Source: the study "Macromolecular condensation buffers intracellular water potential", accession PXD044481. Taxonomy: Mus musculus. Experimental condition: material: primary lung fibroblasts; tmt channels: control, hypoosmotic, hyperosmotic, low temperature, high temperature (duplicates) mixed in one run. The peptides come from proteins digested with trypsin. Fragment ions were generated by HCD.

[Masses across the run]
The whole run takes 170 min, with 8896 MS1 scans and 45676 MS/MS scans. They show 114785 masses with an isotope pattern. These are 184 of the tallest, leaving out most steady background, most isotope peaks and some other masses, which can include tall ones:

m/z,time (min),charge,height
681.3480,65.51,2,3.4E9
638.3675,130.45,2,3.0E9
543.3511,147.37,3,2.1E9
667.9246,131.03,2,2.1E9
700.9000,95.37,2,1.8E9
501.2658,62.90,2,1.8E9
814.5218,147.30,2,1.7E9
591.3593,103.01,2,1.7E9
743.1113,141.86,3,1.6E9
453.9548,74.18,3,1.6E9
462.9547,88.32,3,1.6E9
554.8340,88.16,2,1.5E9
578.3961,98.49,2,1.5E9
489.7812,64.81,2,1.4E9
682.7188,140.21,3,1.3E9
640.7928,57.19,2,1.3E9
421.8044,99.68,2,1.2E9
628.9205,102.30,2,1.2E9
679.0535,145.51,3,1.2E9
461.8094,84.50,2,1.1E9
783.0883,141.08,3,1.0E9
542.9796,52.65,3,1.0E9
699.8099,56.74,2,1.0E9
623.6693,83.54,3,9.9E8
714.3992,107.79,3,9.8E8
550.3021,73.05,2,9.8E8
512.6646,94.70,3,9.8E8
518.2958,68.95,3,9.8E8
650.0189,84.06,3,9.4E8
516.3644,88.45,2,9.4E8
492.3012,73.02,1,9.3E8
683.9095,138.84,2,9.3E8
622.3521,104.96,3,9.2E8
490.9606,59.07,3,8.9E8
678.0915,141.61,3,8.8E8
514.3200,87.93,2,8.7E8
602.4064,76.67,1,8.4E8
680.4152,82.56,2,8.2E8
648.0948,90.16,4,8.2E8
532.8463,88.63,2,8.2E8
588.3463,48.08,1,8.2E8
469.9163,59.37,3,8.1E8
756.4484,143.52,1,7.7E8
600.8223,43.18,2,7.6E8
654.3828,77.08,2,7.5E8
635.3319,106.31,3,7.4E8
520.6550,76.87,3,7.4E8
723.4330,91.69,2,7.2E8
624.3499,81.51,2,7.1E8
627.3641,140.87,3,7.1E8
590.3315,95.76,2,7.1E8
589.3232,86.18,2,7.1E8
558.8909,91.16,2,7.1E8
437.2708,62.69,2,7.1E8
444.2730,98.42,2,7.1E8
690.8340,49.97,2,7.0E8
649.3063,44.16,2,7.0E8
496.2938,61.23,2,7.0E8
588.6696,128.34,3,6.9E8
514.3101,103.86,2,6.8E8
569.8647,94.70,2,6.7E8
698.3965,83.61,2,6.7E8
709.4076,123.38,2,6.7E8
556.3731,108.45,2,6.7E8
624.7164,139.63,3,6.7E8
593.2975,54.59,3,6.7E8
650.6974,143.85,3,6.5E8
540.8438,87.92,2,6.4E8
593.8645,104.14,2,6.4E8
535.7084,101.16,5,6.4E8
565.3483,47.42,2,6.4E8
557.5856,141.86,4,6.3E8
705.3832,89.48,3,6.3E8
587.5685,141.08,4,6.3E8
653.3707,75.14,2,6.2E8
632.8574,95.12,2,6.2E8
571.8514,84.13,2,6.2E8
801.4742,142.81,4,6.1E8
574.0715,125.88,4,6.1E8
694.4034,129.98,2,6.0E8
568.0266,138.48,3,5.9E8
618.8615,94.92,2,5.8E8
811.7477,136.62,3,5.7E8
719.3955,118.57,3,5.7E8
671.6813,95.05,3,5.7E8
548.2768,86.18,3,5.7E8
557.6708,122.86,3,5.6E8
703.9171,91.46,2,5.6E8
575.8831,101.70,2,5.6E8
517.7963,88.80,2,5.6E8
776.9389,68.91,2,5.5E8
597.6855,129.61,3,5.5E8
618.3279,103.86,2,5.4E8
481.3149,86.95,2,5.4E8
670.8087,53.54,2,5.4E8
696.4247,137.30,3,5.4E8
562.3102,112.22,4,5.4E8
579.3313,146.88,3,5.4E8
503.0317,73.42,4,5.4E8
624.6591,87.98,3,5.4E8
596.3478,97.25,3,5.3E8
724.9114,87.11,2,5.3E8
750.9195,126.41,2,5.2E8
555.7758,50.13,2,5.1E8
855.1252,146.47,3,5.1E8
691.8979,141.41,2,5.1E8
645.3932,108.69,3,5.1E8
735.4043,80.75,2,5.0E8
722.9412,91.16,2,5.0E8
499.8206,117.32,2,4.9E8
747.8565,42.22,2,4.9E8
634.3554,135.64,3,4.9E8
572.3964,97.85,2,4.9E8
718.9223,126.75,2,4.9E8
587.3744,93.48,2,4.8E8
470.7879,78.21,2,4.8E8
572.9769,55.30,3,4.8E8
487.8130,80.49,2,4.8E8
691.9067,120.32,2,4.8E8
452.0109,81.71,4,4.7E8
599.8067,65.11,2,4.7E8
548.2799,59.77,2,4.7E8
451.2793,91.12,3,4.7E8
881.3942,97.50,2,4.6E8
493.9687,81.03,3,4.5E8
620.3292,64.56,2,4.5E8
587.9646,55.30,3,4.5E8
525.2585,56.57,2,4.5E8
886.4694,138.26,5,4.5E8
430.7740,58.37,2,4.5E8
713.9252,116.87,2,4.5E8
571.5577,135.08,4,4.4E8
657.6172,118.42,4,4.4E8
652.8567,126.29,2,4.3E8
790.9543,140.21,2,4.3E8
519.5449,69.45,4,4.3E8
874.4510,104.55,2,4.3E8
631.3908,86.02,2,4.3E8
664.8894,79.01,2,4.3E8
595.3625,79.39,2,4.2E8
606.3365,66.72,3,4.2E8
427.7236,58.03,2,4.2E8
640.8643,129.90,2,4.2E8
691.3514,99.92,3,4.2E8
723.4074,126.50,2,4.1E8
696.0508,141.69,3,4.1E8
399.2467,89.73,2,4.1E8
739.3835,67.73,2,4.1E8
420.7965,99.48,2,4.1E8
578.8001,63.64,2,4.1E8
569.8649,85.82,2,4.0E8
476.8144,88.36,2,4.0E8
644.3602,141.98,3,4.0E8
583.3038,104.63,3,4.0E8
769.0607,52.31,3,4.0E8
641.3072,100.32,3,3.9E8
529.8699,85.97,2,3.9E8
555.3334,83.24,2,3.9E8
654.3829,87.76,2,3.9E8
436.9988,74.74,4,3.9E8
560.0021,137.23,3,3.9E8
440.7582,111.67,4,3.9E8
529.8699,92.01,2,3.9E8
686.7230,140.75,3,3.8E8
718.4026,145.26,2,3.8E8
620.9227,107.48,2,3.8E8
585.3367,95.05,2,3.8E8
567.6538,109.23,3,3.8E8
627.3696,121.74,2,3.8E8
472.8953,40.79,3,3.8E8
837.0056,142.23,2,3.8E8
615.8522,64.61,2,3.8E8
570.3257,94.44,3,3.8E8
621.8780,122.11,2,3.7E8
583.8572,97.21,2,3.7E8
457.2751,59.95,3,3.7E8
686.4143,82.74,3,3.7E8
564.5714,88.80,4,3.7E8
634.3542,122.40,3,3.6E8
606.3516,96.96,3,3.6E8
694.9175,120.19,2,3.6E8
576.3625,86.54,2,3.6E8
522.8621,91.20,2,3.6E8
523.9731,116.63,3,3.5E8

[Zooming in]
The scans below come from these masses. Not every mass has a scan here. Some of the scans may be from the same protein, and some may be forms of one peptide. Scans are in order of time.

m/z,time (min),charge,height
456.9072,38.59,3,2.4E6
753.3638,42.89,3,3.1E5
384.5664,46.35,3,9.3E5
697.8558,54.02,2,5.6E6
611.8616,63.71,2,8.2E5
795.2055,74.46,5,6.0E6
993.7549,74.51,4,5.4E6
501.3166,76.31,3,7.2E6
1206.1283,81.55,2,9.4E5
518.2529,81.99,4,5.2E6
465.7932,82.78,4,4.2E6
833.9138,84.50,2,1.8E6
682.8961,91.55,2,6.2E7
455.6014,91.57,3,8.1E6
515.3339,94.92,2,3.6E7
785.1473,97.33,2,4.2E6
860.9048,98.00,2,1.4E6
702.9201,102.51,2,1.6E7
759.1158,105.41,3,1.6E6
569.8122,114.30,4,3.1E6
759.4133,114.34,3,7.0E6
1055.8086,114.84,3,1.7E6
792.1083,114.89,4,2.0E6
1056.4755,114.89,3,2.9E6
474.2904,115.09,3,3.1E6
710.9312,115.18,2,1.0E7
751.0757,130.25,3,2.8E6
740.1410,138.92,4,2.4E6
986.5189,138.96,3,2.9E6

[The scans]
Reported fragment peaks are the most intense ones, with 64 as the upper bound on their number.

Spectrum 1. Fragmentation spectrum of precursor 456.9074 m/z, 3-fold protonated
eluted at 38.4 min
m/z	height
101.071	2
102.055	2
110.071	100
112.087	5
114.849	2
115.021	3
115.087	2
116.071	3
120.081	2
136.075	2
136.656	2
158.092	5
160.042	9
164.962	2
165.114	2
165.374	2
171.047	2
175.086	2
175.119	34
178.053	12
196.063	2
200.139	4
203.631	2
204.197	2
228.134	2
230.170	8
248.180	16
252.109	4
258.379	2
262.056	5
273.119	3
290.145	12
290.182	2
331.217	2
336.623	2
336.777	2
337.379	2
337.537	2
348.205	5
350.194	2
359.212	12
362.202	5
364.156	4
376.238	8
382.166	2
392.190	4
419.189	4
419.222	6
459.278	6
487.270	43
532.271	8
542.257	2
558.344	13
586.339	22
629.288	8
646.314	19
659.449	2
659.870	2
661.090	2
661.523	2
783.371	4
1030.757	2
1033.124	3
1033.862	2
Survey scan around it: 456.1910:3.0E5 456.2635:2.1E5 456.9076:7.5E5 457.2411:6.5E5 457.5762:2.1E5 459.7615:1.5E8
Best hit: (tmt)-EQVHNLEDR - 99%
Protein: Golgin subfamily A member 4 (Golga4, Q91VW5)
Fragment annotation:
m/z 101.07: immonium Q
m/z 102.06: immonium E
m/z 110.07: immonium H
m/z 112.09: immonium R-NH3
m/z 158.09: y1-NH3
m/z 175.12: y1
m/z 200.14: internal QV-CO
m/z 228.13: internal QV
m/z 230.17: intact tag
m/z 252.11: internal HN
m/z 273.12: y2-NH3
m/z 290.15: y2
m/z 331.22: a1
m/z 359.21: b1
m/z 362.20: b4(2+)
m/z 392.19: y6(2+)
m/z 419.19: y3
m/z 419.22: b5(2+)
m/z 459.28: a2
m/z 487.27: b2
m/z 532.27: y4
m/z 558.34: a3
m/z 586.34: b3
m/z 629.29: y5-NH3
m/z 646.31: y5
m/z 783.37: y6

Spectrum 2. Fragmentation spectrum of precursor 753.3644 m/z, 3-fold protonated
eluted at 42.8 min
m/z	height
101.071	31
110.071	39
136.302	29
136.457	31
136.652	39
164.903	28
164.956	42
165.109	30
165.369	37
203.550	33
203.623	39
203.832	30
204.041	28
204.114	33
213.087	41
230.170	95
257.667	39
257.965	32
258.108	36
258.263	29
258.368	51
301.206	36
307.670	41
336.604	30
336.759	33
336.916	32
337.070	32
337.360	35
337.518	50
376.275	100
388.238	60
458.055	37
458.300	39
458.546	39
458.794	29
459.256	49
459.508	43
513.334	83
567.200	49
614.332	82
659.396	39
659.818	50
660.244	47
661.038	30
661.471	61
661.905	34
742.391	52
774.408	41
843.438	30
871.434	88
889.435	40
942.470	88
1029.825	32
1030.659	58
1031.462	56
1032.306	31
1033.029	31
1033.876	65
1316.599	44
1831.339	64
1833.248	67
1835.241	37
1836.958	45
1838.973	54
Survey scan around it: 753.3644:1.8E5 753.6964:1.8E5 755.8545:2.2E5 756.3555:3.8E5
Best hit: (tmt)-ASPEQEAPDSQDC(cam)THK(tmt) - 99%
Protein: Golgin subfamily A member 4 (Golga4, Q91VW5)
Fragment annotation:
m/z 101.07: immonium Q
m/z 110.07: immonium H
m/z 230.17: intact tag
m/z 301.21: b1
m/z 376.28: y1
m/z 388.24: b2
m/z 513.33: y2
m/z 614.33: b4
m/z 742.39: b5
m/z 774.41: y4
m/z 843.44: a6
m/z 871.43: b6
m/z 889.44: y5
m/z 942.47: b7
m/z 1316.60: y9

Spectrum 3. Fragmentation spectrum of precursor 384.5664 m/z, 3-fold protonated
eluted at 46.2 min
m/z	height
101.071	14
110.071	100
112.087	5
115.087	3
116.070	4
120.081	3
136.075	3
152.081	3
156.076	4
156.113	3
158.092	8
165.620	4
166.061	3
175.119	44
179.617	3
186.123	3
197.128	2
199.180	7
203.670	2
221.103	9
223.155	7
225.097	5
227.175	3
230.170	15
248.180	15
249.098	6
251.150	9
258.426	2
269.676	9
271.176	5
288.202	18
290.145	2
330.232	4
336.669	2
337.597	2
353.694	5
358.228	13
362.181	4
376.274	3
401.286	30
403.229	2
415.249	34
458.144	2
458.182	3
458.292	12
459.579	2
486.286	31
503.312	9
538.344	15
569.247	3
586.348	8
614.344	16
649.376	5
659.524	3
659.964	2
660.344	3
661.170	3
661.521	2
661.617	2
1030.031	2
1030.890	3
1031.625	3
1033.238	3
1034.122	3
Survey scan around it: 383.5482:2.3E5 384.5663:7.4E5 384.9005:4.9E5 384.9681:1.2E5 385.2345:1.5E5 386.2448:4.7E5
Best hit: (tmt)-QGAQHLLR - 99%
Protein: Solute carrier family 12 member 9 (Slc12a9, Q99MR3)
Fragment annotation:
m/z 101.07: immonium Q
m/z 110.07: immonium H
m/z 112.09: immonium R-NH3
m/z 158.09: y1-NH3
m/z 175.12: y1
m/z 199.18: internal LL-CO
m/z 223.16: internal HL-CO
m/z 227.18: internal LL
m/z 230.17: intact tag
m/z 251.15: internal HL
m/z 269.68: y4(2+)
m/z 271.18: y2-NH3
m/z 288.20: y2
m/z 330.23: a1
m/z 358.23: b1
m/z 401.29: y3
m/z 415.25: b2
m/z 458.29: a3
m/z 486.29: b3
m/z 538.34: y4
m/z 586.35: a4
m/z 614.34: b4
m/z 649.38: y5-NH3

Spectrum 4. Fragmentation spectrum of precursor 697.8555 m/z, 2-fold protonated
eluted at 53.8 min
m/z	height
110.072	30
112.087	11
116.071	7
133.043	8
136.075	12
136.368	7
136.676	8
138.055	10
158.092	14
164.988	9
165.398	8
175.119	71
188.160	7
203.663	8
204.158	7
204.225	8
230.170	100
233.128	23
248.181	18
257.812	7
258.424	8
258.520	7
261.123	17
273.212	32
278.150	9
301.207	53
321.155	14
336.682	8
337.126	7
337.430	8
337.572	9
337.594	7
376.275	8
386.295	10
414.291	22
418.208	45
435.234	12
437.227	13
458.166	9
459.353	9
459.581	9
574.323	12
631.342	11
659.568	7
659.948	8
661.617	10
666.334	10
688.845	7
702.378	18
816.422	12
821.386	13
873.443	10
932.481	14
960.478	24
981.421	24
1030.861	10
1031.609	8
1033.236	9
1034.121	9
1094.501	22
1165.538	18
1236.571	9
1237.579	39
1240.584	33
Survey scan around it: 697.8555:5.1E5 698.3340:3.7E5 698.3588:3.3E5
Best hit: (tmt)-AIC(cam)GANGSPYR - 99%
Protein: Angiogenin (Ang, P21570)
Fragment annotation:
m/z 112.09: immonium R-NH3
m/z 133.04: immonium C(cam)
m/z 136.08: immonium Y
m/z 158.09: y1-NH3
m/z 175.12: y1
m/z 230.17: intact tag
m/z 233.13: internal PY-CO
m/z 261.12: internal PY
m/z 273.21: a1
m/z 301.21: b1
m/z 321.16: y2-NH3
m/z 386.30: a2
m/z 414.29: b2
m/z 418.21: y3-NH3
m/z 435.23: y3
m/z 574.32: b3
m/z 631.34: b4
m/z 688.85: precursor-H2O(2+)
m/z 702.38: b5
m/z 816.42: b6
m/z 821.39: y8
m/z 873.44: b7
m/z 932.48: a8
m/z 960.48: b8
m/z 981.42: y9
m/z 1094.50: y10

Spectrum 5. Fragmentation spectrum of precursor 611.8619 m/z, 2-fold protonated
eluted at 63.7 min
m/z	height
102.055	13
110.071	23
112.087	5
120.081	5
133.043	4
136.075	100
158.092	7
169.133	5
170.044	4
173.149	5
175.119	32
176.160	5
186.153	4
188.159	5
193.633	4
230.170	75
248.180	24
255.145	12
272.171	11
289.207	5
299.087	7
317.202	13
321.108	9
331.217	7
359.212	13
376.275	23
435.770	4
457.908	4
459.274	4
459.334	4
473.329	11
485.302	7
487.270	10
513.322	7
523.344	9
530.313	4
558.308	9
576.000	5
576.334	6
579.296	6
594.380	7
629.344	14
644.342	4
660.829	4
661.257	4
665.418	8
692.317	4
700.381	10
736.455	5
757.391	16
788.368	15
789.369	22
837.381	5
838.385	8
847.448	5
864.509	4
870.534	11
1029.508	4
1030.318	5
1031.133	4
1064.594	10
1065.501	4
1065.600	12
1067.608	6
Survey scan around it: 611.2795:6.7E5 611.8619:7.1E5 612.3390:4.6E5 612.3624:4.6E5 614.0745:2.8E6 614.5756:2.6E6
Best hit: (tmt)-EQAAAFK(tmt) - 99%
Protein: ATP-dependent RNA helicase DHX29 (Dhx29, Q6PGC1)
Fragment annotation:
m/z 102.06: immonium E
m/z 120.08: immonium F
m/z 230.17: intact tag
m/z 331.22: a1
m/z 359.21: b1
m/z 376.28: y1
m/z 459.27: a2
m/z 487.27: b2
m/z 523.34: y2
m/z 530.31: a3
m/z 558.31: b3
m/z 594.38: y3
m/z 629.34: b4
m/z 665.42: y4
m/z 700.38: b5
m/z 736.46: y5
m/z 847.45: b6
m/z 864.51: y6

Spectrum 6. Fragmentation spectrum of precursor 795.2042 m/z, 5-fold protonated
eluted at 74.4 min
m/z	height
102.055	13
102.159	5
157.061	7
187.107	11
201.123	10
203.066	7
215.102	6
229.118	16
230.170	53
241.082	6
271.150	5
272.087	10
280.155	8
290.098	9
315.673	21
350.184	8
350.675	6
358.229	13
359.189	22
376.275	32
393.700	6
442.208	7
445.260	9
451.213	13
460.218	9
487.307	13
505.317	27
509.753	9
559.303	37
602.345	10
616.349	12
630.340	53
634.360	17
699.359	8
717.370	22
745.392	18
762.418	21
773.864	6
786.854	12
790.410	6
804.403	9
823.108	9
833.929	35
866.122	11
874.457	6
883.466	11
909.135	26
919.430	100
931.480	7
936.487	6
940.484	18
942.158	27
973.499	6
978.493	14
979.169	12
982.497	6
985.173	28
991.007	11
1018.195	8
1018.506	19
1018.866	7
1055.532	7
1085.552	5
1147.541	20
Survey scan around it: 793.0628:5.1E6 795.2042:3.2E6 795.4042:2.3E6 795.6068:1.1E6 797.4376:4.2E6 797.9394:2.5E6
Best hit: (tmt)-QSNASSDVEVEEK(tmt)ETNVSK(tmt)EDTDQEEK(tmt) isolated at M+1 - 98%
Protein: PC4 and SFRS1-interacting protein (Psip1, A2BI12)
Fragment annotation:
m/z 102.06: immonium E
m/z 187.11: internal VS
m/z 201.12: internal VE-CO
m/z 203.07: internal SD
m/z 215.10: internal DV
m/z 229.12: internal VE
m/z 230.17: intact tag
m/z 272.09: internal SSD-H2O
m/z 290.10: internal SSD
m/z 358.23: b1
m/z 376.28: y1
m/z 445.26: b2
m/z 487.31: y2-H2O
m/z 505.32: y2
m/z 559.30: b3
m/z 602.35: a4
m/z 616.35: y3-H2O
m/z 630.34: b4
m/z 634.36: y3
m/z 699.36: b5-H2O
m/z 717.37: b5
m/z 745.39: y4-NH3
m/z 762.42: y4
m/z 790.41: y9(2+)
m/z 804.40: b6
m/z 823.11: y15(3+)
m/z 833.93: y10(2+)
m/z 866.12: y16(3+)
m/z 874.46: y11-H2O(2+)
m/z 883.47: y11(2+)
m/z 909.14: y17(3+)
m/z 919.43: b7
m/z 931.48: b13(2+)
m/z 940.48: y12(2+)
m/z 942.16: y18(3+)
m/z 978.49: y6
m/z 982.50: y13-NH3(2+)
m/z 985.17: y19(3+)
m/z 991.01: y13(2+)
m/z 1018.20: y20(3+)
m/z 1018.51: b8
m/z 1055.53: y14(2+)
m/z 1085.55: y22(3+)
m/z 1147.54: b9

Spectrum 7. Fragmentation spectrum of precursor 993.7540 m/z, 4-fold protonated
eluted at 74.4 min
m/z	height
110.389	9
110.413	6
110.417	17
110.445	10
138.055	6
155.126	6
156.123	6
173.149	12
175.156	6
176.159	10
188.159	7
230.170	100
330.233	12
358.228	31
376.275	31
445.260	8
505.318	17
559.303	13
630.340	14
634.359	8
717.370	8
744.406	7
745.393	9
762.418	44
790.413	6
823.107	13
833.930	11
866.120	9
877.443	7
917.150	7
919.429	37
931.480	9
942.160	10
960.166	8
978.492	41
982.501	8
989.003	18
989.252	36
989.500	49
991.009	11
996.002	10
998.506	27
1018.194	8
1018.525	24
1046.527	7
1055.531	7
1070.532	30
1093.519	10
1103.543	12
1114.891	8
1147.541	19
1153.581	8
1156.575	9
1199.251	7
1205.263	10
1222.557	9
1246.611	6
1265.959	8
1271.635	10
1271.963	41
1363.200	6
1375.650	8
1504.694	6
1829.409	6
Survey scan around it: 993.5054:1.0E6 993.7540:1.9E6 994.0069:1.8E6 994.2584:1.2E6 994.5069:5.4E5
Best hit: (tmt)-QSNASSDVEVEEK(tmt)ETNVSK(tmt)EDTDQEEK(tmt) isolated at M+1 - 99%
Protein: PC4 and SFRS1-interacting protein (Psip1, A2BI12)
Fragment annotation:
m/z 230.17: intact tag
m/z 330.23: a1
m/z 358.23: b1
m/z 376.28: y1
m/z 445.26: b2
m/z 505.32: y2
m/z 559.30: b3
m/z 630.34: b4
m/z 634.36: y3
m/z 717.37: b5
m/z 744.41: y4-H2O
m/z 745.39: y4-NH3
m/z 762.42: y4
m/z 790.41: y9(2+)
m/z 823.11: y15(3+)
m/z 833.93: y10(2+)
m/z 866.12: y16(3+)
m/z 877.44: y5
m/z 917.15: b19(3+)
m/z 919.43: b7
m/z 931.48: b13(2+)
m/z 942.16: y18(3+)
m/z 960.17: b20(3+)
m/z 978.49: y6
m/z 982.50: y13-NH3(2+)
m/z 989.00: precursor-H2O(4+)
m/z 989.25: precursor-NH3(4+)
m/z 989.50: precursor-NH3(4+)+i
m/z 991.01: y13(2+)
m/z 996.00: b14(2+)
m/z 998.51: b21(3+)
m/z 1018.19: y20(3+)
m/z 1018.53: y20(3+)+i
m/z 1046.53: b15(2+)
m/z 1055.53: y14(2+)
m/z 1070.53: b23(3+)
m/z 1093.52: y7
m/z 1103.54: b16(2+)
m/z 1147.54: b9
m/z 1199.25: b26(3+)
m/z 1205.26: y26(3+)
m/z 1222.56: y8
m/z 1246.61: b10
m/z 1363.20: y17(2+)
m/z 1375.65: b11
m/z 1504.69: b12

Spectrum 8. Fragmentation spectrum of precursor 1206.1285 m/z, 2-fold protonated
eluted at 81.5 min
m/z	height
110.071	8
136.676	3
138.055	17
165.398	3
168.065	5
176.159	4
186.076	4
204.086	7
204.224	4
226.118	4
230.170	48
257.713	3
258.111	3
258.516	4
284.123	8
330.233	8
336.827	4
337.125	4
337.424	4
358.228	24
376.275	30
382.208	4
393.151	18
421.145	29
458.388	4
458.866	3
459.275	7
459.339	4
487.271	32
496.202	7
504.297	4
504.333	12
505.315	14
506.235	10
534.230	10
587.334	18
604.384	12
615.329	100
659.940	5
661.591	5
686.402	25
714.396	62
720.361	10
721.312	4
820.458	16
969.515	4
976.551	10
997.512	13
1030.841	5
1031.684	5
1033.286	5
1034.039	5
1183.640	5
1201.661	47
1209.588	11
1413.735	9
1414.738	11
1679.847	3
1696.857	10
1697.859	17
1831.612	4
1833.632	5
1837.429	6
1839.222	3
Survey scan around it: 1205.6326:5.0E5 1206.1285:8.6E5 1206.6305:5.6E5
Best hit: (tmt)-QEQVPGEPDPQGVSEVEK(tmt) isolated at M+1 - 99%
Protein: Opioid growth factor receptor (Ogfr, Q99PG2)
Fragment annotation:
m/z 226.12: internal PQ
m/z 230.17: intact tag
m/z 284.12: internal PGE
m/z 330.23: a1
m/z 358.23: b1
m/z 376.28: y1
m/z 382.21: internal QVPG
m/z 459.28: a2
m/z 487.27: b2
m/z 496.20: internal PGEPD
m/z 505.32: y2
m/z 587.33: a3
m/z 604.38: y3
m/z 615.33: b3
m/z 686.40: a4
m/z 714.40: b4
m/z 820.46: y5
m/z 969.52: a7
m/z 976.55: y7
m/z 997.51: b7
m/z 1183.64: y9-H2O
m/z 1201.66: y9
m/z 1209.59: b9
m/z 1413.74: y11
m/z 1414.74: y11+i
m/z 1696.86: y14
m/z 1697.86: y14+i

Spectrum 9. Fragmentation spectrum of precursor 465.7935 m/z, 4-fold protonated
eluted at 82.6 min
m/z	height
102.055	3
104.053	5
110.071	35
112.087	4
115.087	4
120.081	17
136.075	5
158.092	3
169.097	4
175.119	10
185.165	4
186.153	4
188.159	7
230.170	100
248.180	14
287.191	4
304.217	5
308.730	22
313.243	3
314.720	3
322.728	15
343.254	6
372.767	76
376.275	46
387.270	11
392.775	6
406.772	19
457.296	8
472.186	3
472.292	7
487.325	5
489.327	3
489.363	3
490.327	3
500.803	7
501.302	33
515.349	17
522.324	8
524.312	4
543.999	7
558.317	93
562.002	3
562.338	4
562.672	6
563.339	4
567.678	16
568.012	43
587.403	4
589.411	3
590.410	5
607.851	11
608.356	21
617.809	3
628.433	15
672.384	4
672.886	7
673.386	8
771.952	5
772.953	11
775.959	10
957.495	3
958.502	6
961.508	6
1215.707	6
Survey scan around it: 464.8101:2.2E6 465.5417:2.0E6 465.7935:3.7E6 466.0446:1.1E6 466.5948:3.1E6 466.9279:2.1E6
Best hit: (tmt)-GK(tmt)PAMGDVLRK(tmt) isolated at M+1 - 99%
Protein: FMR1-interacting protein NUFIP2 (Nufip2, Q5F2E7)
Fragment annotation:
m/z 104.05: immonium M
m/z 112.09: immonium R-NH3
m/z 169.10: internal PA
m/z 230.17: intact tag
m/z 287.19: b1
m/z 314.72: y3-NH3(2+)
m/z 322.73: b2(2+)
m/z 372.77: y4(2+)
m/z 376.28: y1
m/z 406.77: b4(2+)
m/z 472.19: internal PAMGD
m/z 472.29: b5(2+)
m/z 500.80: b6(2+)
m/z 501.30: b6(2+)+i
m/z 515.35: y2-NH3
m/z 524.31: y7(2+)
m/z 558.32: b7(2+)
m/z 607.85: b8(2+)
m/z 608.36: y9(2+)
m/z 628.43: y3-NH3
m/z 1215.71: y9

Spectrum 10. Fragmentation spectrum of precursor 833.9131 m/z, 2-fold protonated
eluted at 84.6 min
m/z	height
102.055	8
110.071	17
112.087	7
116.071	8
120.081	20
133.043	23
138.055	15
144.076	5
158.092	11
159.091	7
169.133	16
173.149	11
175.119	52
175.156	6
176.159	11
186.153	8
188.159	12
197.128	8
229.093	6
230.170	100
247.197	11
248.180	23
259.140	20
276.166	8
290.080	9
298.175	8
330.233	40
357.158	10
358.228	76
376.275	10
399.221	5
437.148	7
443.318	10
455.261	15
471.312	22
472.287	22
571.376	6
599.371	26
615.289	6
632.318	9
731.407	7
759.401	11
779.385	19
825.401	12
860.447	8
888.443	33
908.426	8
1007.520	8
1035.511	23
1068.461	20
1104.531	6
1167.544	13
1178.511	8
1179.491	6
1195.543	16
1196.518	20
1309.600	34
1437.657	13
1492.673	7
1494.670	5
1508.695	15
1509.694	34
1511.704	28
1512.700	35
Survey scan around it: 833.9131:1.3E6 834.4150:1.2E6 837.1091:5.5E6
Best hit: (tmt)-QLQC(cam)EFC(cam)PVTR - 99%
Protein: U2 small nuclear ribonucleoprotein auxiliary factor 35 kDa subunit-related protein 2-like (Zrsr2-ps1, Q64707) (or a close relative)
Fragment annotation:
m/z 102.06: immonium E
m/z 112.09: immonium R-NH3
m/z 120.08: immonium F
m/z 133.04: immonium C(cam)
m/z 158.09: y1-NH3
m/z 169.13: internal PV-CO
m/z 175.12: y1
m/z 197.13: internal PV
m/z 230.17: intact tag
m/z 259.14: y2-NH3
m/z 276.17: y2
m/z 290.08: internal C(cam)E
m/z 298.18: internal PVT
m/z 330.23: a1
m/z 357.16: internal C(cam)PV
m/z 358.23: b1
m/z 437.15: internal C(cam)EF
m/z 443.32: a2
m/z 455.26: y4-NH3
m/z 471.31: b2
m/z 472.29: y4
m/z 571.38: a3
m/z 599.37: b3
m/z 615.29: y5-NH3
m/z 632.32: y5
m/z 731.41: a4
m/z 759.40: b4
m/z 779.39: y6
m/z 825.40: precursor-NH3(2+)
m/z 860.45: a5
m/z 888.44: b5
m/z 908.43: y7
m/z 1007.52: a6
m/z 1035.51: b6
m/z 1068.46: y8
m/z 1167.54: a7
m/z 1178.51: b7-NH3
m/z 1179.49: y9-NH3
m/z 1195.54: b7
m/z 1196.52: y9
m/z 1309.60: y10

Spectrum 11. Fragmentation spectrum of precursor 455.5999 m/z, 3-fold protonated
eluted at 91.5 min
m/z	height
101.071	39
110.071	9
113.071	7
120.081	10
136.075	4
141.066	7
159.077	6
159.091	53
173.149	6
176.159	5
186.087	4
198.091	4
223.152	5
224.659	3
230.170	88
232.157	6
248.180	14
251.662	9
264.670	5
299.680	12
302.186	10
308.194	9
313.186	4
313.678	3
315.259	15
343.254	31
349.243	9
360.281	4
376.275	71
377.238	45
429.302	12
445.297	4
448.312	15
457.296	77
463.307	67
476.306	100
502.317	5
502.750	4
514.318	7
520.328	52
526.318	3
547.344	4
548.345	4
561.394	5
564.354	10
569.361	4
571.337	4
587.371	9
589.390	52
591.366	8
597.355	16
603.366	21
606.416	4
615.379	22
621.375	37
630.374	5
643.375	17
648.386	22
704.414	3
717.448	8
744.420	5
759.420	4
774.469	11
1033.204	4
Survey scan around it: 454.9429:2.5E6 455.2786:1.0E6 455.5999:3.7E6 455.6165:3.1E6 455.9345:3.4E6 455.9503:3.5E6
Best hit: (tmt)-LNWTGTSK(tmt) - 90%
Protein: Activator of 90 kDa heat shock protein ATPase homolog 1 (Ahsa1, Q8BK64)
Fragment annotation:
m/z 141.07: internal TG-H2O
m/z 159.08: internal TG
m/z 159.09: immonium W
m/z 223.15: y2-H2O(2+)
m/z 230.17: intact tag
m/z 232.16: y2(2+)
m/z 302.19: y4-H2O(2+)
m/z 315.26: a1
m/z 343.25: b1
m/z 376.28: y1
m/z 429.30: a2
m/z 445.30: y2-H2O
m/z 457.30: b2
m/z 463.31: y2
m/z 564.35: y3
m/z 603.37: y4-H2O
m/z 615.38: a3
m/z 621.38: y4
m/z 643.38: b3
m/z 704.41: y5-H2O
m/z 744.42: b4
Another precursor seems to contribute: (tmt)-FVIQGAGSK(tmt) (3+), giving b2 476.31, y3 520.33, b3 589.39, y4 591.37, y5 648.39, b4 717.45, b5 774.47

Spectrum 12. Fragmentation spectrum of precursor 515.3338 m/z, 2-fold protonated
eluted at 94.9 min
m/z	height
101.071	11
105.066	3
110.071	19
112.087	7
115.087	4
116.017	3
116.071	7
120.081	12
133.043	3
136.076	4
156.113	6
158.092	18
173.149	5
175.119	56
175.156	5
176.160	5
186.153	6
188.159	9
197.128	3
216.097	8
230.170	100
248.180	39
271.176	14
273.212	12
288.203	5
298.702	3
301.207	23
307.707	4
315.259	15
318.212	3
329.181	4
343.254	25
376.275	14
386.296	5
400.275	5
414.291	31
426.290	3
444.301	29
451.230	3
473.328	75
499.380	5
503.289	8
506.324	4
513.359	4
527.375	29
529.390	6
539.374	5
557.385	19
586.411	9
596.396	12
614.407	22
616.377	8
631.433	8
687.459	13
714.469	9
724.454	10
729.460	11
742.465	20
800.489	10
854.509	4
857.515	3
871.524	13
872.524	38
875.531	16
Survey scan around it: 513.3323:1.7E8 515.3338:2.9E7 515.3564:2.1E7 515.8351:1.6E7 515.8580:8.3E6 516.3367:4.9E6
Best hit: (tmt)-ALLSQLR - 99%
Protein: Solute carrier family 12 member 9 (Slc12a9, Q99MR3)
Fragment annotation:
m/z 101.07: immonium Q
m/z 112.09: immonium R-NH3
m/z 158.09: y1-NH3
m/z 175.12: y1
m/z 230.17: intact tag
m/z 271.18: y2-NH3
m/z 273.21: a1
m/z 288.20: y2
m/z 301.21: b1
m/z 329.18: internal LSQ
m/z 386.30: a2
m/z 414.29: b2
m/z 499.38: a3
m/z 503.29: y4
m/z 506.32: precursor-H2O(2+)
m/z 527.38: b3
m/z 586.41: a4
m/z 596.40: b4-H2O
m/z 614.41: b4
m/z 616.38: y5
m/z 714.47: a5
m/z 724.45: b5-H2O
m/z 729.46: y6
m/z 742.47: b5

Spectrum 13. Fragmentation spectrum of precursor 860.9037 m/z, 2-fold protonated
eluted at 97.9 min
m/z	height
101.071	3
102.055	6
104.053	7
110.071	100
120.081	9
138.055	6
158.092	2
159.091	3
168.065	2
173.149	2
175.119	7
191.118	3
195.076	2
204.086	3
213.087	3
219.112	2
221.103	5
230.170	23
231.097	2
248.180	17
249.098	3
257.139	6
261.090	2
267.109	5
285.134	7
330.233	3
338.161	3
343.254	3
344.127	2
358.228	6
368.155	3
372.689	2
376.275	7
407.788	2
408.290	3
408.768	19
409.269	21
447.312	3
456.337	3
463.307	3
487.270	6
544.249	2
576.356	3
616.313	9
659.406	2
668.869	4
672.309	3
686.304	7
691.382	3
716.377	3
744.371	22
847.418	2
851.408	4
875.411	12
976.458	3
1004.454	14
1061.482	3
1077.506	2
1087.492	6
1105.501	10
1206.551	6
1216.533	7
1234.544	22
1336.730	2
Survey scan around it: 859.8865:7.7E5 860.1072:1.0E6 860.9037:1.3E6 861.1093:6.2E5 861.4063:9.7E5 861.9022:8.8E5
Best hit: (tmt)-QEEQMETEHFAL - 99%
Protein: PC4 and SFRS1-interacting protein (Psip1, A2BI12)
Fragment annotation:
m/z 101.07: immonium Q
m/z 102.06: immonium E
m/z 104.05: immonium M
m/z 110.07: immonium H
m/z 120.08: immonium F
m/z 191.12: internal FA-CO
m/z 213.09: internal ET-H2O
m/z 219.11: internal FA
m/z 230.17: intact tag
m/z 231.10: internal ET
m/z 249.10: internal EH-H2O
m/z 257.14: internal HF-CO
m/z 261.09: internal ME
m/z 267.11: internal EH
m/z 285.13: internal HF
m/z 330.23: a1
m/z 358.23: b1
m/z 368.16: internal TEH
m/z 487.27: b2
m/z 544.25: y9-H2O(2+)
m/z 616.31: b3
m/z 686.30: b9(2+)
m/z 716.38: a4
m/z 744.37: b4
m/z 847.42: a5
m/z 875.41: b5
m/z 976.46: a6
m/z 1004.45: b6
m/z 1077.51: a7
m/z 1087.49: b7-H2O
m/z 1105.50: b7
m/z 1206.55: a8
m/z 1216.53: b8-H2O
m/z 1234.54: b8

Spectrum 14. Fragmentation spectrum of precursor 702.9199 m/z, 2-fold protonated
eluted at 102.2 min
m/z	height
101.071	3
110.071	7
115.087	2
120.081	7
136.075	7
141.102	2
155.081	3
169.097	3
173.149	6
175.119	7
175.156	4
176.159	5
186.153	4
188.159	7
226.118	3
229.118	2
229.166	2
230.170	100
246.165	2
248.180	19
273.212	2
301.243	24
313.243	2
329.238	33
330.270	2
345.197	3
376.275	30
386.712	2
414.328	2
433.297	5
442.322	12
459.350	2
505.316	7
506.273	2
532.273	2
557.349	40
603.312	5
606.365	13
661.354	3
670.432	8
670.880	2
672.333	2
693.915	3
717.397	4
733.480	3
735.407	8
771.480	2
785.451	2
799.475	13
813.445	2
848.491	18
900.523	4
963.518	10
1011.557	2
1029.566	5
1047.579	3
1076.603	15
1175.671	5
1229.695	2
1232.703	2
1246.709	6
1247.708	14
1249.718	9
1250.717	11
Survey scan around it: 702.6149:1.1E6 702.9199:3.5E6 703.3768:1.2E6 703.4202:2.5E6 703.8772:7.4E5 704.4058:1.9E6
Best hit: (tmt)-VLDLETEK(tmt) - 99%
Protein: Golgin subfamily A member 4 (Golga4, Q91VW5)
Fragment annotation:
m/z 229.12: internal LD
m/z 230.17: intact tag
m/z 301.24: a1
m/z 329.24: b1
m/z 376.28: y1
m/z 414.33: a2
m/z 442.32: b2
m/z 505.32: y2
m/z 557.35: b3
m/z 606.37: y3
m/z 670.43: b4
m/z 693.92: precursor-H2O(2+)
m/z 717.40: y4-H2O
m/z 735.41: y4
m/z 771.48: a5
m/z 799.48: b5
m/z 848.49: y5
m/z 900.52: b6
m/z 963.52: y6
m/z 1011.56: b7-H2O
m/z 1029.57: b7
m/z 1076.60: y7

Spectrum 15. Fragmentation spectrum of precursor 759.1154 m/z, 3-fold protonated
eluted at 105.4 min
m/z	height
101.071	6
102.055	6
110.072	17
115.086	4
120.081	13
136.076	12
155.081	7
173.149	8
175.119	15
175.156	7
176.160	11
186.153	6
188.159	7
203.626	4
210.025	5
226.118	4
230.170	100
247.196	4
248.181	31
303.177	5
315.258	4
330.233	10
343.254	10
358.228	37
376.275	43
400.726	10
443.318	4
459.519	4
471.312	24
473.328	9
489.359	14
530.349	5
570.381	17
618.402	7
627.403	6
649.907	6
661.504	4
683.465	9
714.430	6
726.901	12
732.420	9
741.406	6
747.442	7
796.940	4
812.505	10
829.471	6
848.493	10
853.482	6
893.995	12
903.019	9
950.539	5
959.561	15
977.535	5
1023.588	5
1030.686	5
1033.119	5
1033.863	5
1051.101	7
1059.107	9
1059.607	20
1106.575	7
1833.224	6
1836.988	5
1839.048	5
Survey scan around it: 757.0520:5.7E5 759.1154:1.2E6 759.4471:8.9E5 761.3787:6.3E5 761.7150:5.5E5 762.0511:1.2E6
Best hit: (tmt)-QIVLEK(tmt)EETEELK(tmt) - 99%
Protein: X-ray repair cross-complementing protein 6 (Xrcc6, P23475)
Fragment annotation:
m/z 101.07: immonium Q
m/z 102.06: immonium E
m/z 230.17: intact tag
m/z 330.23: a1
m/z 358.23: b1
m/z 376.28: y1
m/z 443.32: a2
m/z 471.31: b2
m/z 489.36: y2
m/z 570.38: b3
m/z 618.40: y3
m/z 649.91: b7(2+)
m/z 683.47: b4
m/z 714.43: b8(2+)
m/z 732.42: y8(2+)
m/z 747.44: y4
m/z 796.94: y9(2+)
m/z 812.51: b5
m/z 829.47: b10(2+)
m/z 848.49: y5
m/z 853.48: y10(2+)
m/z 894.00: b11(2+)
m/z 903.02: y11(2+)
m/z 950.54: b12(2+)
m/z 959.56: y12(2+)
m/z 977.54: y6
m/z 1106.58: y7

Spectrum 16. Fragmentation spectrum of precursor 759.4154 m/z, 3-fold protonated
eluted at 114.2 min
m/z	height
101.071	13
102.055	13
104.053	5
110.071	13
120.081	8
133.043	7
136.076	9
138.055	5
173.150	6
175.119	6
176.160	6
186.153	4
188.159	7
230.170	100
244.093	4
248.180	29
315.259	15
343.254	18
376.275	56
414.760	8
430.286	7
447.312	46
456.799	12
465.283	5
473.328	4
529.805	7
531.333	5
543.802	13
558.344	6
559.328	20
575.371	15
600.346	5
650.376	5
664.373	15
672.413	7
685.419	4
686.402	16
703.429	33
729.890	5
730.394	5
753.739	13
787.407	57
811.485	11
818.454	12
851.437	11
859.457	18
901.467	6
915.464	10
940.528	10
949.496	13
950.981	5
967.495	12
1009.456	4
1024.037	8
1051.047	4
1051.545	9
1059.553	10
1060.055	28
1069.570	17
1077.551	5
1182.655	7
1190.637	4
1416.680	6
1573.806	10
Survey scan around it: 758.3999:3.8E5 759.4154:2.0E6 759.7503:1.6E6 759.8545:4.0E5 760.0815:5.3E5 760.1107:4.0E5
Best hit: (tmt)-ISELREELQMDQQAK(tmt) - 99%
Protein: Golgin subfamily A member 4 (Golga4, Q91VW5)
Fragment annotation:
m/z 101.07: immonium Q
m/z 102.06: immonium E
m/z 104.05: immonium M
m/z 230.17: intact tag
m/z 244.09: internal DQ
m/z 315.26: a1
m/z 343.25: b1
m/z 376.28: y1
m/z 414.76: b5(2+)
m/z 430.29: b2
m/z 447.31: y2
m/z 531.33: a3
m/z 543.80: b7(2+)
m/z 558.34: y3-NH3
m/z 559.33: b3
m/z 575.37: y3
m/z 600.35: b8(2+)
m/z 664.37: b9(2+)
m/z 672.41: b4
m/z 685.42: y4-H2O
m/z 686.40: y4-NH3
m/z 703.43: y4
m/z 729.89: b10(2+)
m/z 730.39: b10(2+)+i
m/z 753.74: precursor-NH3(3+)
m/z 787.41: b11(2+)
m/z 811.49: b5-NH3
m/z 818.45: y5
m/z 851.44: b12(2+)
m/z 859.46: y12(2+)
m/z 915.46: b13(2+)
m/z 940.53: b6-NH3
m/z 949.50: y6
m/z 950.98: b14(2+)
m/z 967.50: y14(2+)
m/z 1059.55: y7-H2O
m/z 1069.57: b7-NH3
m/z 1077.55: y7
m/z 1182.66: b8-NH3
m/z 1190.64: y8
m/z 1573.81: b11

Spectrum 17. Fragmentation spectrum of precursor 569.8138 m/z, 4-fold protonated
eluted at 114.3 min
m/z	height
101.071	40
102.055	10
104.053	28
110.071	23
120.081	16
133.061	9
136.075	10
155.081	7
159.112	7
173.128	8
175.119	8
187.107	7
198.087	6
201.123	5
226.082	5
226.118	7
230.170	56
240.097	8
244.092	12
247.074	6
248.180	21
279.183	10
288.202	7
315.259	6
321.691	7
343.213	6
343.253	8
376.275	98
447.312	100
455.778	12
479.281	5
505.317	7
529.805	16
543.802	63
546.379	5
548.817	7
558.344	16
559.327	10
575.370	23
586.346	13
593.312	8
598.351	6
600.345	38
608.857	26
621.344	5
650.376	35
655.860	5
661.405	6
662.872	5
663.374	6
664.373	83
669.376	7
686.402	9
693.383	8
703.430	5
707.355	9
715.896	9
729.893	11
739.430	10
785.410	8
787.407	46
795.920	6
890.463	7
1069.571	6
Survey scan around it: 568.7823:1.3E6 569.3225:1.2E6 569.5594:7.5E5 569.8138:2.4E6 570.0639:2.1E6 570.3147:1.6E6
The same neutral mass as scan 16, at another charge and at about the same time. Recurring here: that scan's b8(2+), b9(2+), b10(2+), b11(2+), y1, y2, y3 and y4.
Best hit: (tmt)-ISELREELQMDQQAK(tmt) - 99%
Protein: Golgin subfamily A member 4 (Golga4, Q91VW5)
Fragment annotation:
m/z 101.07: immonium Q
m/z 102.06: immonium E
m/z 104.05: immonium M
m/z 230.17: intact tag
m/z 244.09: internal DQ
m/z 247.07: internal MD
m/z 315.26: a1
m/z 343.25: b1
m/z 376.28: y1
m/z 447.31: y2
m/z 479.28: b6(2+)
m/z 543.80: b7(2+)
m/z 558.34: y3-NH3
m/z 559.33: b3
m/z 575.37: y3
m/z 600.35: b8(2+)
m/z 655.86: b9-NH3(2+)
m/z 664.37: b9(2+)
m/z 686.40: y4-NH3
m/z 703.43: y4
m/z 729.89: b10(2+)
m/z 787.41: b11(2+)
m/z 1069.57: b7-NH3

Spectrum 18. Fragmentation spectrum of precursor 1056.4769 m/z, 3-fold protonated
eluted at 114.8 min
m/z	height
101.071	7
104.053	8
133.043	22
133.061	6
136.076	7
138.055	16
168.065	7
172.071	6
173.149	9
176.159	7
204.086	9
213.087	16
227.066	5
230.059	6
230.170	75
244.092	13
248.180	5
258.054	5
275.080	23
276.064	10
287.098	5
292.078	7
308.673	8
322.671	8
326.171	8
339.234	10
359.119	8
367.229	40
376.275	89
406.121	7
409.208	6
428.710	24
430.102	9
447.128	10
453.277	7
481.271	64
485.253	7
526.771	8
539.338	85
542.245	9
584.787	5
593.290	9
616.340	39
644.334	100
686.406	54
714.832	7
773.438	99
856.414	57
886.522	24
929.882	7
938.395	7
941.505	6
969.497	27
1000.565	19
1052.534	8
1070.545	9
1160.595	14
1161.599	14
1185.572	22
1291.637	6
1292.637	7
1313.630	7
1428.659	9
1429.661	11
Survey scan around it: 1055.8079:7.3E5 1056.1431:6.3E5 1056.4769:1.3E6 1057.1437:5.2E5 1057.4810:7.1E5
Best hit: (tmt)-HNYPDLTDQDC(cam)NGDMC(cam)NLSFYK(tmt) isolated at M+2 - 80% or (tmt)-HNYPDLTDQDC(cam)N(deam)GDMC(cam)NLSFYK(tmt) isolated at M+1 - 15%
The extra dalton could be deamidation or an isotope peak.
Protein: Opioid growth factor receptor (Ogfr, Q99PG2)
Fragment annotation (top candidate):
m/z 101.07: immonium Q
m/z 104.05: immonium M
m/z 133.04: immonium C(cam)
m/z 136.08: immonium Y
m/z 172.07: internal NG
m/z 213.09: internal PD
m/z 230.17: intact tag
m/z 244.09: internal DQ
m/z 275.08: internal C(cam)N
m/z 276.06: internal DC(cam)
m/z 287.10: internal NGD
m/z 292.08: internal MC(cam)
m/z 322.67: b3(2+)
m/z 326.17: internal PDL
m/z 339.23: a1
m/z 359.12: internal DQD
m/z 367.23: b1
m/z 376.28: y1
m/z 406.12: internal MC(cam)N
m/z 428.71: b5(2+)
m/z 447.13: internal DC(cam)NG
m/z 453.28: a2
m/z 481.27: b2
m/z 485.25: b6(2+)
m/z 526.77: b7-H2O(2+)
m/z 539.34: y2
m/z 542.25: internal PDLTD
m/z 593.29: b8(2+)
m/z 616.34: a3
m/z 644.33: b3
m/z 686.41: y3
m/z 714.83: b10(2+)
m/z 773.44: y4
m/z 856.41: b5
m/z 886.52: y5
m/z 941.51: a6
m/z 969.50: b6
m/z 1000.57: y6
m/z 1052.53: b7-H2O
m/z 1070.55: b7
m/z 1160.60: y7
m/z 1161.60: y7+i
m/z 1185.57: b8
m/z 1291.64: y8
m/z 1292.64: y8+i
m/z 1313.63: b9
m/z 1428.66: b10
m/z 1429.66: b10+i

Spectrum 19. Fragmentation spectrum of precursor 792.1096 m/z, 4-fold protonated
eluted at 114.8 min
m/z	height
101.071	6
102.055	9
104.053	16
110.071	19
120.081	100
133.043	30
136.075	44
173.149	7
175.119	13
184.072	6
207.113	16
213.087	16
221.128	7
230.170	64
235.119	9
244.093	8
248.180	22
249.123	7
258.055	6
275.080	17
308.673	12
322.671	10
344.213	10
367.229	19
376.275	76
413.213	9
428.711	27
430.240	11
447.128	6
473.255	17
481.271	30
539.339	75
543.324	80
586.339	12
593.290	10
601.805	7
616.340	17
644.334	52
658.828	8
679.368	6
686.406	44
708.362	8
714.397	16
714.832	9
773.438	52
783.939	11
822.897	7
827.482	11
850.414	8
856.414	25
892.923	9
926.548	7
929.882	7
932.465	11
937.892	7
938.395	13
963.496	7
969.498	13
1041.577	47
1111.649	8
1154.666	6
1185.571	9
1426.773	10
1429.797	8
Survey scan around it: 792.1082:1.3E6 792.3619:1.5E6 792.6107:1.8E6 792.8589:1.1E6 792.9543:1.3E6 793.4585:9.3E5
Best hit: (tmt)-HNYPDLTDQDC(cam)NGDMC(cam)NLSFYK(tmt) - 99%
Protein: Opioid growth factor receptor (Ogfr, Q99PG2)
Fragment annotation:
m/z 101.07: immonium Q
m/z 104.05: immonium M
m/z 110.07: immonium H
m/z 120.08: immonium F
m/z 133.04: immonium C(cam)
m/z 136.08: immonium Y
m/z 213.09: internal PD
m/z 230.17: intact tag
m/z 244.09: internal DQ
m/z 275.08: internal C(cam)N
m/z 322.67: b3(2+)
m/z 367.23: b1
m/z 376.28: y1
m/z 428.71: b5(2+)
m/z 447.13: internal DC(cam)NG
m/z 481.27: b2
m/z 539.34: y2
m/z 593.29: b8(2+)
m/z 616.34: a3
m/z 644.33: b3
m/z 686.41: y3
m/z 714.83: b10(2+)
m/z 773.44: y4
m/z 856.41: b5
m/z 937.89: b14(2+)
m/z 938.40: b14(2+)+i
m/z 969.50: b6
m/z 1185.57: b8
Another precursor seems to contribute: (tmt)-NELQLVDLPTGR (2+), giving y1 175.12, y4 430.24, b2 473.26, y5 543.32, b3 586.34, b4 714.40, b5 827.48, b6 926.55, b7 1041.58, y10 1111.65, b8 1154.67

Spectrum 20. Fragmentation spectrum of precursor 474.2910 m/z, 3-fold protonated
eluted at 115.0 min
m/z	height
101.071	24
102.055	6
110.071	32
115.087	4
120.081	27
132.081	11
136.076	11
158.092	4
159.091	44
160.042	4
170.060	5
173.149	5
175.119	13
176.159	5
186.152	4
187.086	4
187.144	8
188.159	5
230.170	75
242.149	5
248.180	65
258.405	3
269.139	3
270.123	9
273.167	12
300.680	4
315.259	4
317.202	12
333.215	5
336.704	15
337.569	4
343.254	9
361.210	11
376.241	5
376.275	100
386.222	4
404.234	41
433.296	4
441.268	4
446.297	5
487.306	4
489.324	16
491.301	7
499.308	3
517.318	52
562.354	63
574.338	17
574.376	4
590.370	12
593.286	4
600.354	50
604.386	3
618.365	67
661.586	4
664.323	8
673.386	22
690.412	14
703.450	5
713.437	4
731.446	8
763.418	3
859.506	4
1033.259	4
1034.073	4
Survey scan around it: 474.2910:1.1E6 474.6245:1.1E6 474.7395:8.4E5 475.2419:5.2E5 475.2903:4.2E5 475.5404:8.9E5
Best hit: (tmt)-SSLTLQWK(tmt) - 99%
Protein: Fibronectin type III domain-containing protein 3B (Fndc3b, Q6NWW9)
Fragment annotation:
m/z 101.07: immonium Q
m/z 159.09: immonium W
m/z 230.17: intact tag
m/z 242.15: internal LQ
m/z 273.17: y2-NH3(2+)
m/z 317.20: b1
m/z 376.24: a2
m/z 376.28: y1
m/z 386.22: b2-H2O
m/z 404.23: b2
m/z 489.32: a3
m/z 499.31: b3-H2O
m/z 517.32: b3
m/z 562.35: y2
m/z 590.37: a4
m/z 600.35: b4-H2O
m/z 618.37: b4
m/z 673.39: y3-NH3
m/z 690.41: y3
m/z 703.45: a5
m/z 713.44: b5-H2O
m/z 731.45: b5
m/z 859.51: b6

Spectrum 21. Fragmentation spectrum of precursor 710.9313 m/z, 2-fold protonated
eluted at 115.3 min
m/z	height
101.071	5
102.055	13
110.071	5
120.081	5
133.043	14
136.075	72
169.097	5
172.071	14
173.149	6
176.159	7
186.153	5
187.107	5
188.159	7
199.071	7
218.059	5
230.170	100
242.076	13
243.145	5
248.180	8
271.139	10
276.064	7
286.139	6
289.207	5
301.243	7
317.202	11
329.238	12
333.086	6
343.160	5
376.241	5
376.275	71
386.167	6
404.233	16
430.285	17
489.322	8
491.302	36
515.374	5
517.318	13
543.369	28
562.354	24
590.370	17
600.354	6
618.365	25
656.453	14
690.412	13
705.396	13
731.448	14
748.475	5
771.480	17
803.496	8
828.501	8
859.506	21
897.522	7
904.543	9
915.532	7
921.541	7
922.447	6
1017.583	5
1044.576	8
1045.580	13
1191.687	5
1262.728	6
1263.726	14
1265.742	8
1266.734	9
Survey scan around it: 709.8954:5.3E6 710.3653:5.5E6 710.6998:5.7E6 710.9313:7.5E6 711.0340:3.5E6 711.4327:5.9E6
The same neutral mass as scan 20, in a different charge state and at about the same time. Recurring here: scan 20's b2, b3, b4, b5, b6, y1, y2 and y3.
Best hit: (tmt)-SSLTLQWK(tmt) - 99%
Protein: Fibronectin type III domain-containing protein 3B (Fndc3b, Q6NWW9)
Fragment annotation:
m/z 101.07: immonium Q
m/z 230.17: intact tag
m/z 289.21: a1
m/z 317.20: b1
m/z 376.24: a2
m/z 376.28: y1
m/z 404.23: b2
m/z 489.32: a3
m/z 517.32: b3
m/z 562.35: y2
m/z 590.37: a4
m/z 600.35: b4-H2O
m/z 618.37: b4
m/z 690.41: y3
m/z 731.45: b5
m/z 803.50: y4
m/z 859.51: b6
m/z 904.54: y5
m/z 1045.58: b7

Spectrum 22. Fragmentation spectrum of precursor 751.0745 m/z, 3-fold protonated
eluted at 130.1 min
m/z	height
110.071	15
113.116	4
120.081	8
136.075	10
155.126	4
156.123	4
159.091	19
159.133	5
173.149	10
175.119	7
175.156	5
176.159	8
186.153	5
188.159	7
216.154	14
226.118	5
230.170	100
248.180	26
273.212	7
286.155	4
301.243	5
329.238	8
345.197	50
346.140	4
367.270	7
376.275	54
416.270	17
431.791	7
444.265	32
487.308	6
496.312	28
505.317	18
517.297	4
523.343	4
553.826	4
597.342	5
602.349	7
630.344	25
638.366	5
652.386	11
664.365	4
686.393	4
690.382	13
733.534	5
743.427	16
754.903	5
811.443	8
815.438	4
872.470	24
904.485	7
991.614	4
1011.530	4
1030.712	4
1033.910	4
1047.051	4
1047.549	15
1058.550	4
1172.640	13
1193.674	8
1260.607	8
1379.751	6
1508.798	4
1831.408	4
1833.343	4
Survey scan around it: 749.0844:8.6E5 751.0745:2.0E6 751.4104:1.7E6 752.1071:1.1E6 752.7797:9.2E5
Best hit: (tmt)-DVWLEWSDEEK(tmt)K(tmt) - 99%
Protein: ATP-dependent RNA helicase DHX29 (Dhx29, Q6PGC1)
Fragment annotation:
m/z 159.09: immonium W
m/z 230.17: intact tag
m/z 286.16: internal VW
m/z 345.20: b1
m/z 367.27: y2(2+)
m/z 376.28: y1
m/z 416.27: a2
m/z 431.79: y3(2+)
m/z 444.27: b2
m/z 487.31: y4-H2O(2+)
m/z 496.31: y4(2+)
m/z 553.83: y5(2+)
m/z 597.34: y6(2+)
m/z 602.35: a3
m/z 630.34: b3
m/z 690.38: y7(2+)
m/z 733.53: y2
m/z 743.43: b4
m/z 754.90: y8(2+)
m/z 811.44: y9(2+)
m/z 872.47: b5
m/z 904.49: y10(2+)
m/z 991.61: y4
m/z 1058.55: b6
m/z 1193.67: y6
m/z 1260.61: b8
m/z 1379.75: y7
m/z 1508.80: y8

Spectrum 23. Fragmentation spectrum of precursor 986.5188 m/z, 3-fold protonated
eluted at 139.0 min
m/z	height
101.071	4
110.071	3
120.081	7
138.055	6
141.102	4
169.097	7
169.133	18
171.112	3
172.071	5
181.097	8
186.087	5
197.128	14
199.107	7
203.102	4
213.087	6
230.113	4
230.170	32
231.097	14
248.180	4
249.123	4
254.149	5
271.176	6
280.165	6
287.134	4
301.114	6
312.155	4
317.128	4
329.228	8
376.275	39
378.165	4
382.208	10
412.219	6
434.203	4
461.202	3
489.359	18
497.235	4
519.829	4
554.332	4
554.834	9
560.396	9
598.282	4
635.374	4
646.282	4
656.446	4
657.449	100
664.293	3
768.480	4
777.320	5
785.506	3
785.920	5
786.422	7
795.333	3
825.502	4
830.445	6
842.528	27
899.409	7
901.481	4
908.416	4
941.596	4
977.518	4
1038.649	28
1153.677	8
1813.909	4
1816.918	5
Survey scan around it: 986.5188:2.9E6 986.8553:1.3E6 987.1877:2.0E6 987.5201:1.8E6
Best hit: TEFTQGMILPTVNGESVDPVGQPALK(tmt) - 99%
Protein: Activator of 90 kDa heat shock protein ATPase homolog 1 (Ahsa1, Q8BK64)
Fragment annotation:
m/z 101.07: immonium Q
m/z 120.08: immonium F
m/z 141.10: internal PA-CO
m/z 169.10: internal PA
m/z 169.13: internal PV-CO
m/z 171.11: internal PT-CO
m/z 172.07: internal NG
m/z 181.10: internal PT-H2O
m/z 186.09: internal QG
m/z 197.13: internal PV
m/z 199.11: internal PT
m/z 203.10: a2
m/z 213.09: b2-H2O
m/z 230.11: internal TQ
m/z 230.17: intact tag
m/z 231.10: b2
m/z 249.12: internal FT
m/z 254.15: internal PVG
m/z 287.13: internal TQG
m/z 301.11: internal NGE
m/z 312.16: internal VDP
m/z 317.13: internal QGM
m/z 329.23: y4(2+)
m/z 376.28: y1
m/z 378.17: b3
m/z 382.21: internal PVGQ
m/z 412.22: internal PTVN
m/z 434.20: internal FTQG
m/z 461.20: b4-H2O
m/z 489.36: y2
m/z 519.83: y8(2+)
m/z 560.40: y3
m/z 598.28: internal PTVNGE
m/z 646.28: b6-H2O
m/z 657.45: y4
m/z 664.29: b6
m/z 768.48: y5-NH3
m/z 777.32: b7-H2O
m/z 785.51: y5
m/z 795.33: b7
m/z 825.50: y6-NH3
m/z 842.53: y6
m/z 908.42: b8
m/z 941.60: y7
m/z 1038.65: y8
m/z 1153.68: y9

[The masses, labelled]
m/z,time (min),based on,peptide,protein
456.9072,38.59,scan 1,(tmt)-EQVHNLEDR,Golga4
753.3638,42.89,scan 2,(tmt)-ASPEQEAPDSQDC(cam)THK(tmt),Golga4
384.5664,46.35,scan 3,(tmt)-QGAQHLLR,Slc12a9
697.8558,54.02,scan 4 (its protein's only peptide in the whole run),(tmt)-AIC(cam)GANGSPYR,Ang (rests on one peptide)
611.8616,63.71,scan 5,(tmt)-EQAAAFK(tmt),Dhx29
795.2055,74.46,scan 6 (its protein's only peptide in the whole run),(tmt)-QSNASSDVEVEEK(tmt)ETNVSK(tmt)EDTDQEEK(tmt) isolated at M+1,Psip1 (rests on one peptide)
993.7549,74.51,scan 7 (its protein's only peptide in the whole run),(tmt)-QSNASSDVEVEEK(tmt)ETNVSK(tmt)EDTDQEEK(tmt) isolated at M+1,Psip1 (rests on one peptide)
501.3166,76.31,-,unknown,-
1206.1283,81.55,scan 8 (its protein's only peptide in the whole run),(tmt)-QEQVPGEPDPQGVSEVEK(tmt) isolated at M+1,Ogfr (rests on one peptide)
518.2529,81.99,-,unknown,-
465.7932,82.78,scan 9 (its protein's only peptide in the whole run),(tmt)-GK(tmt)PAMGDVLRK(tmt) isolated at M+1,Nufip2 (rests on one peptide)
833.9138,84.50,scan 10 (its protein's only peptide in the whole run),(tmt)-QLQC(cam)EFC(cam)PVTR,Zrsr2-ps1 (or a close relative) (rests on one peptide)
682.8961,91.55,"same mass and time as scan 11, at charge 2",(tmt)-LNWTGTSK(tmt),Ahsa1
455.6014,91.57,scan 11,(tmt)-LNWTGTSK(tmt),Ahsa1
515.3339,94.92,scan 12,(tmt)-ALLSQLR,Slc12a9
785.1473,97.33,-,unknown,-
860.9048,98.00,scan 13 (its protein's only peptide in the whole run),(tmt)-QEEQMETEHFAL,Psip1 (rests on one peptide)
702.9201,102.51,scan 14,(tmt)-VLDLETEK(tmt),Golga4
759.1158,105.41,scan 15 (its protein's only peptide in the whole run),(tmt)-QIVLEK(tmt)EETEELK(tmt),Xrcc6 (rests on one peptide)
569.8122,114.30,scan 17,(tmt)-ISELREELQMDQQAK(tmt),Golga4
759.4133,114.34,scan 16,(tmt)-ISELREELQMDQQAK(tmt),Golga4
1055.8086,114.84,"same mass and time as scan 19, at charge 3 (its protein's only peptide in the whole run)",(tmt)-HNYPDLTDQDC(cam)NGDMC(cam)NLSFYK(tmt),Ogfr (rests on one peptide)
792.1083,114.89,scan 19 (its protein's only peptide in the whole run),(tmt)-HNYPDLTDQDC(cam)NGDMC(cam)NLSFYK(tmt),Ogfr (rests on one peptide)
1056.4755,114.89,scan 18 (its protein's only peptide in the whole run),(tmt)-HNYPDLTDQDC(cam)NGDMC(cam)NLSFYK(tmt) isolated at M+2 (uncertain),Ogfr (rests on one peptide)
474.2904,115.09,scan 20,(tmt)-SSLTLQWK(tmt),Fndc3b
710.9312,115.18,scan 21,(tmt)-SSLTLQWK(tmt),Fndc3b
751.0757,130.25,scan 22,(tmt)-DVWLEWSDEEK(tmt)K(tmt),Dhx29
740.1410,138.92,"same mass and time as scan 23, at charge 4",TEFTQGMILPTVNGESVDPVGQPALK(tmt),Ahsa1
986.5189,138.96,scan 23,TEFTQGMILPTVNGESVDPVGQPALK(tmt),Ahsa1

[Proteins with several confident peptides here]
- Scans 1, 2, 14, 16 and 17: 4 peptides of Golgin subfamily A member 4 (Golga4, Q91VW5). These scans cover residues 210-224, 848-855, 1732-1747 and 2141-2149 of its 2238 residues.
- Scans 3 and 12: 2 peptides of Solute carrier family 12 member 9 (Slc12a9, Q99MR3). These scans cover residues 608-615 and 787-793 of its 914 residues.
- Scans 5 and 22: 2 peptides of ATP-dependent RNA helicase DHX29 (Dhx29, Q6PGC1). These scans cover residues 274-280 and 462-473 of its 1365 residues.
- Scans 6, 7 and 13: 2 peptides of PC4 and SFRS1-interacting protein (Psip1, A2BI12). These scans cover residues 101-127 and 316-327 of its 327 residues.
- Scans 8, 18 and 19: 2 peptides of Opioid growth factor receptor (Ogfr, Q99PG2). These scans cover residues 67-88 and 375-392 of its 633 residues.
- Scans 11 and 23: 2 peptides of Activator of 90 kDa heat shock protein ATPase homolog 1 (Ahsa1, Q8BK64). These scans cover residues 87-94 and 157-182 of its 338 residues.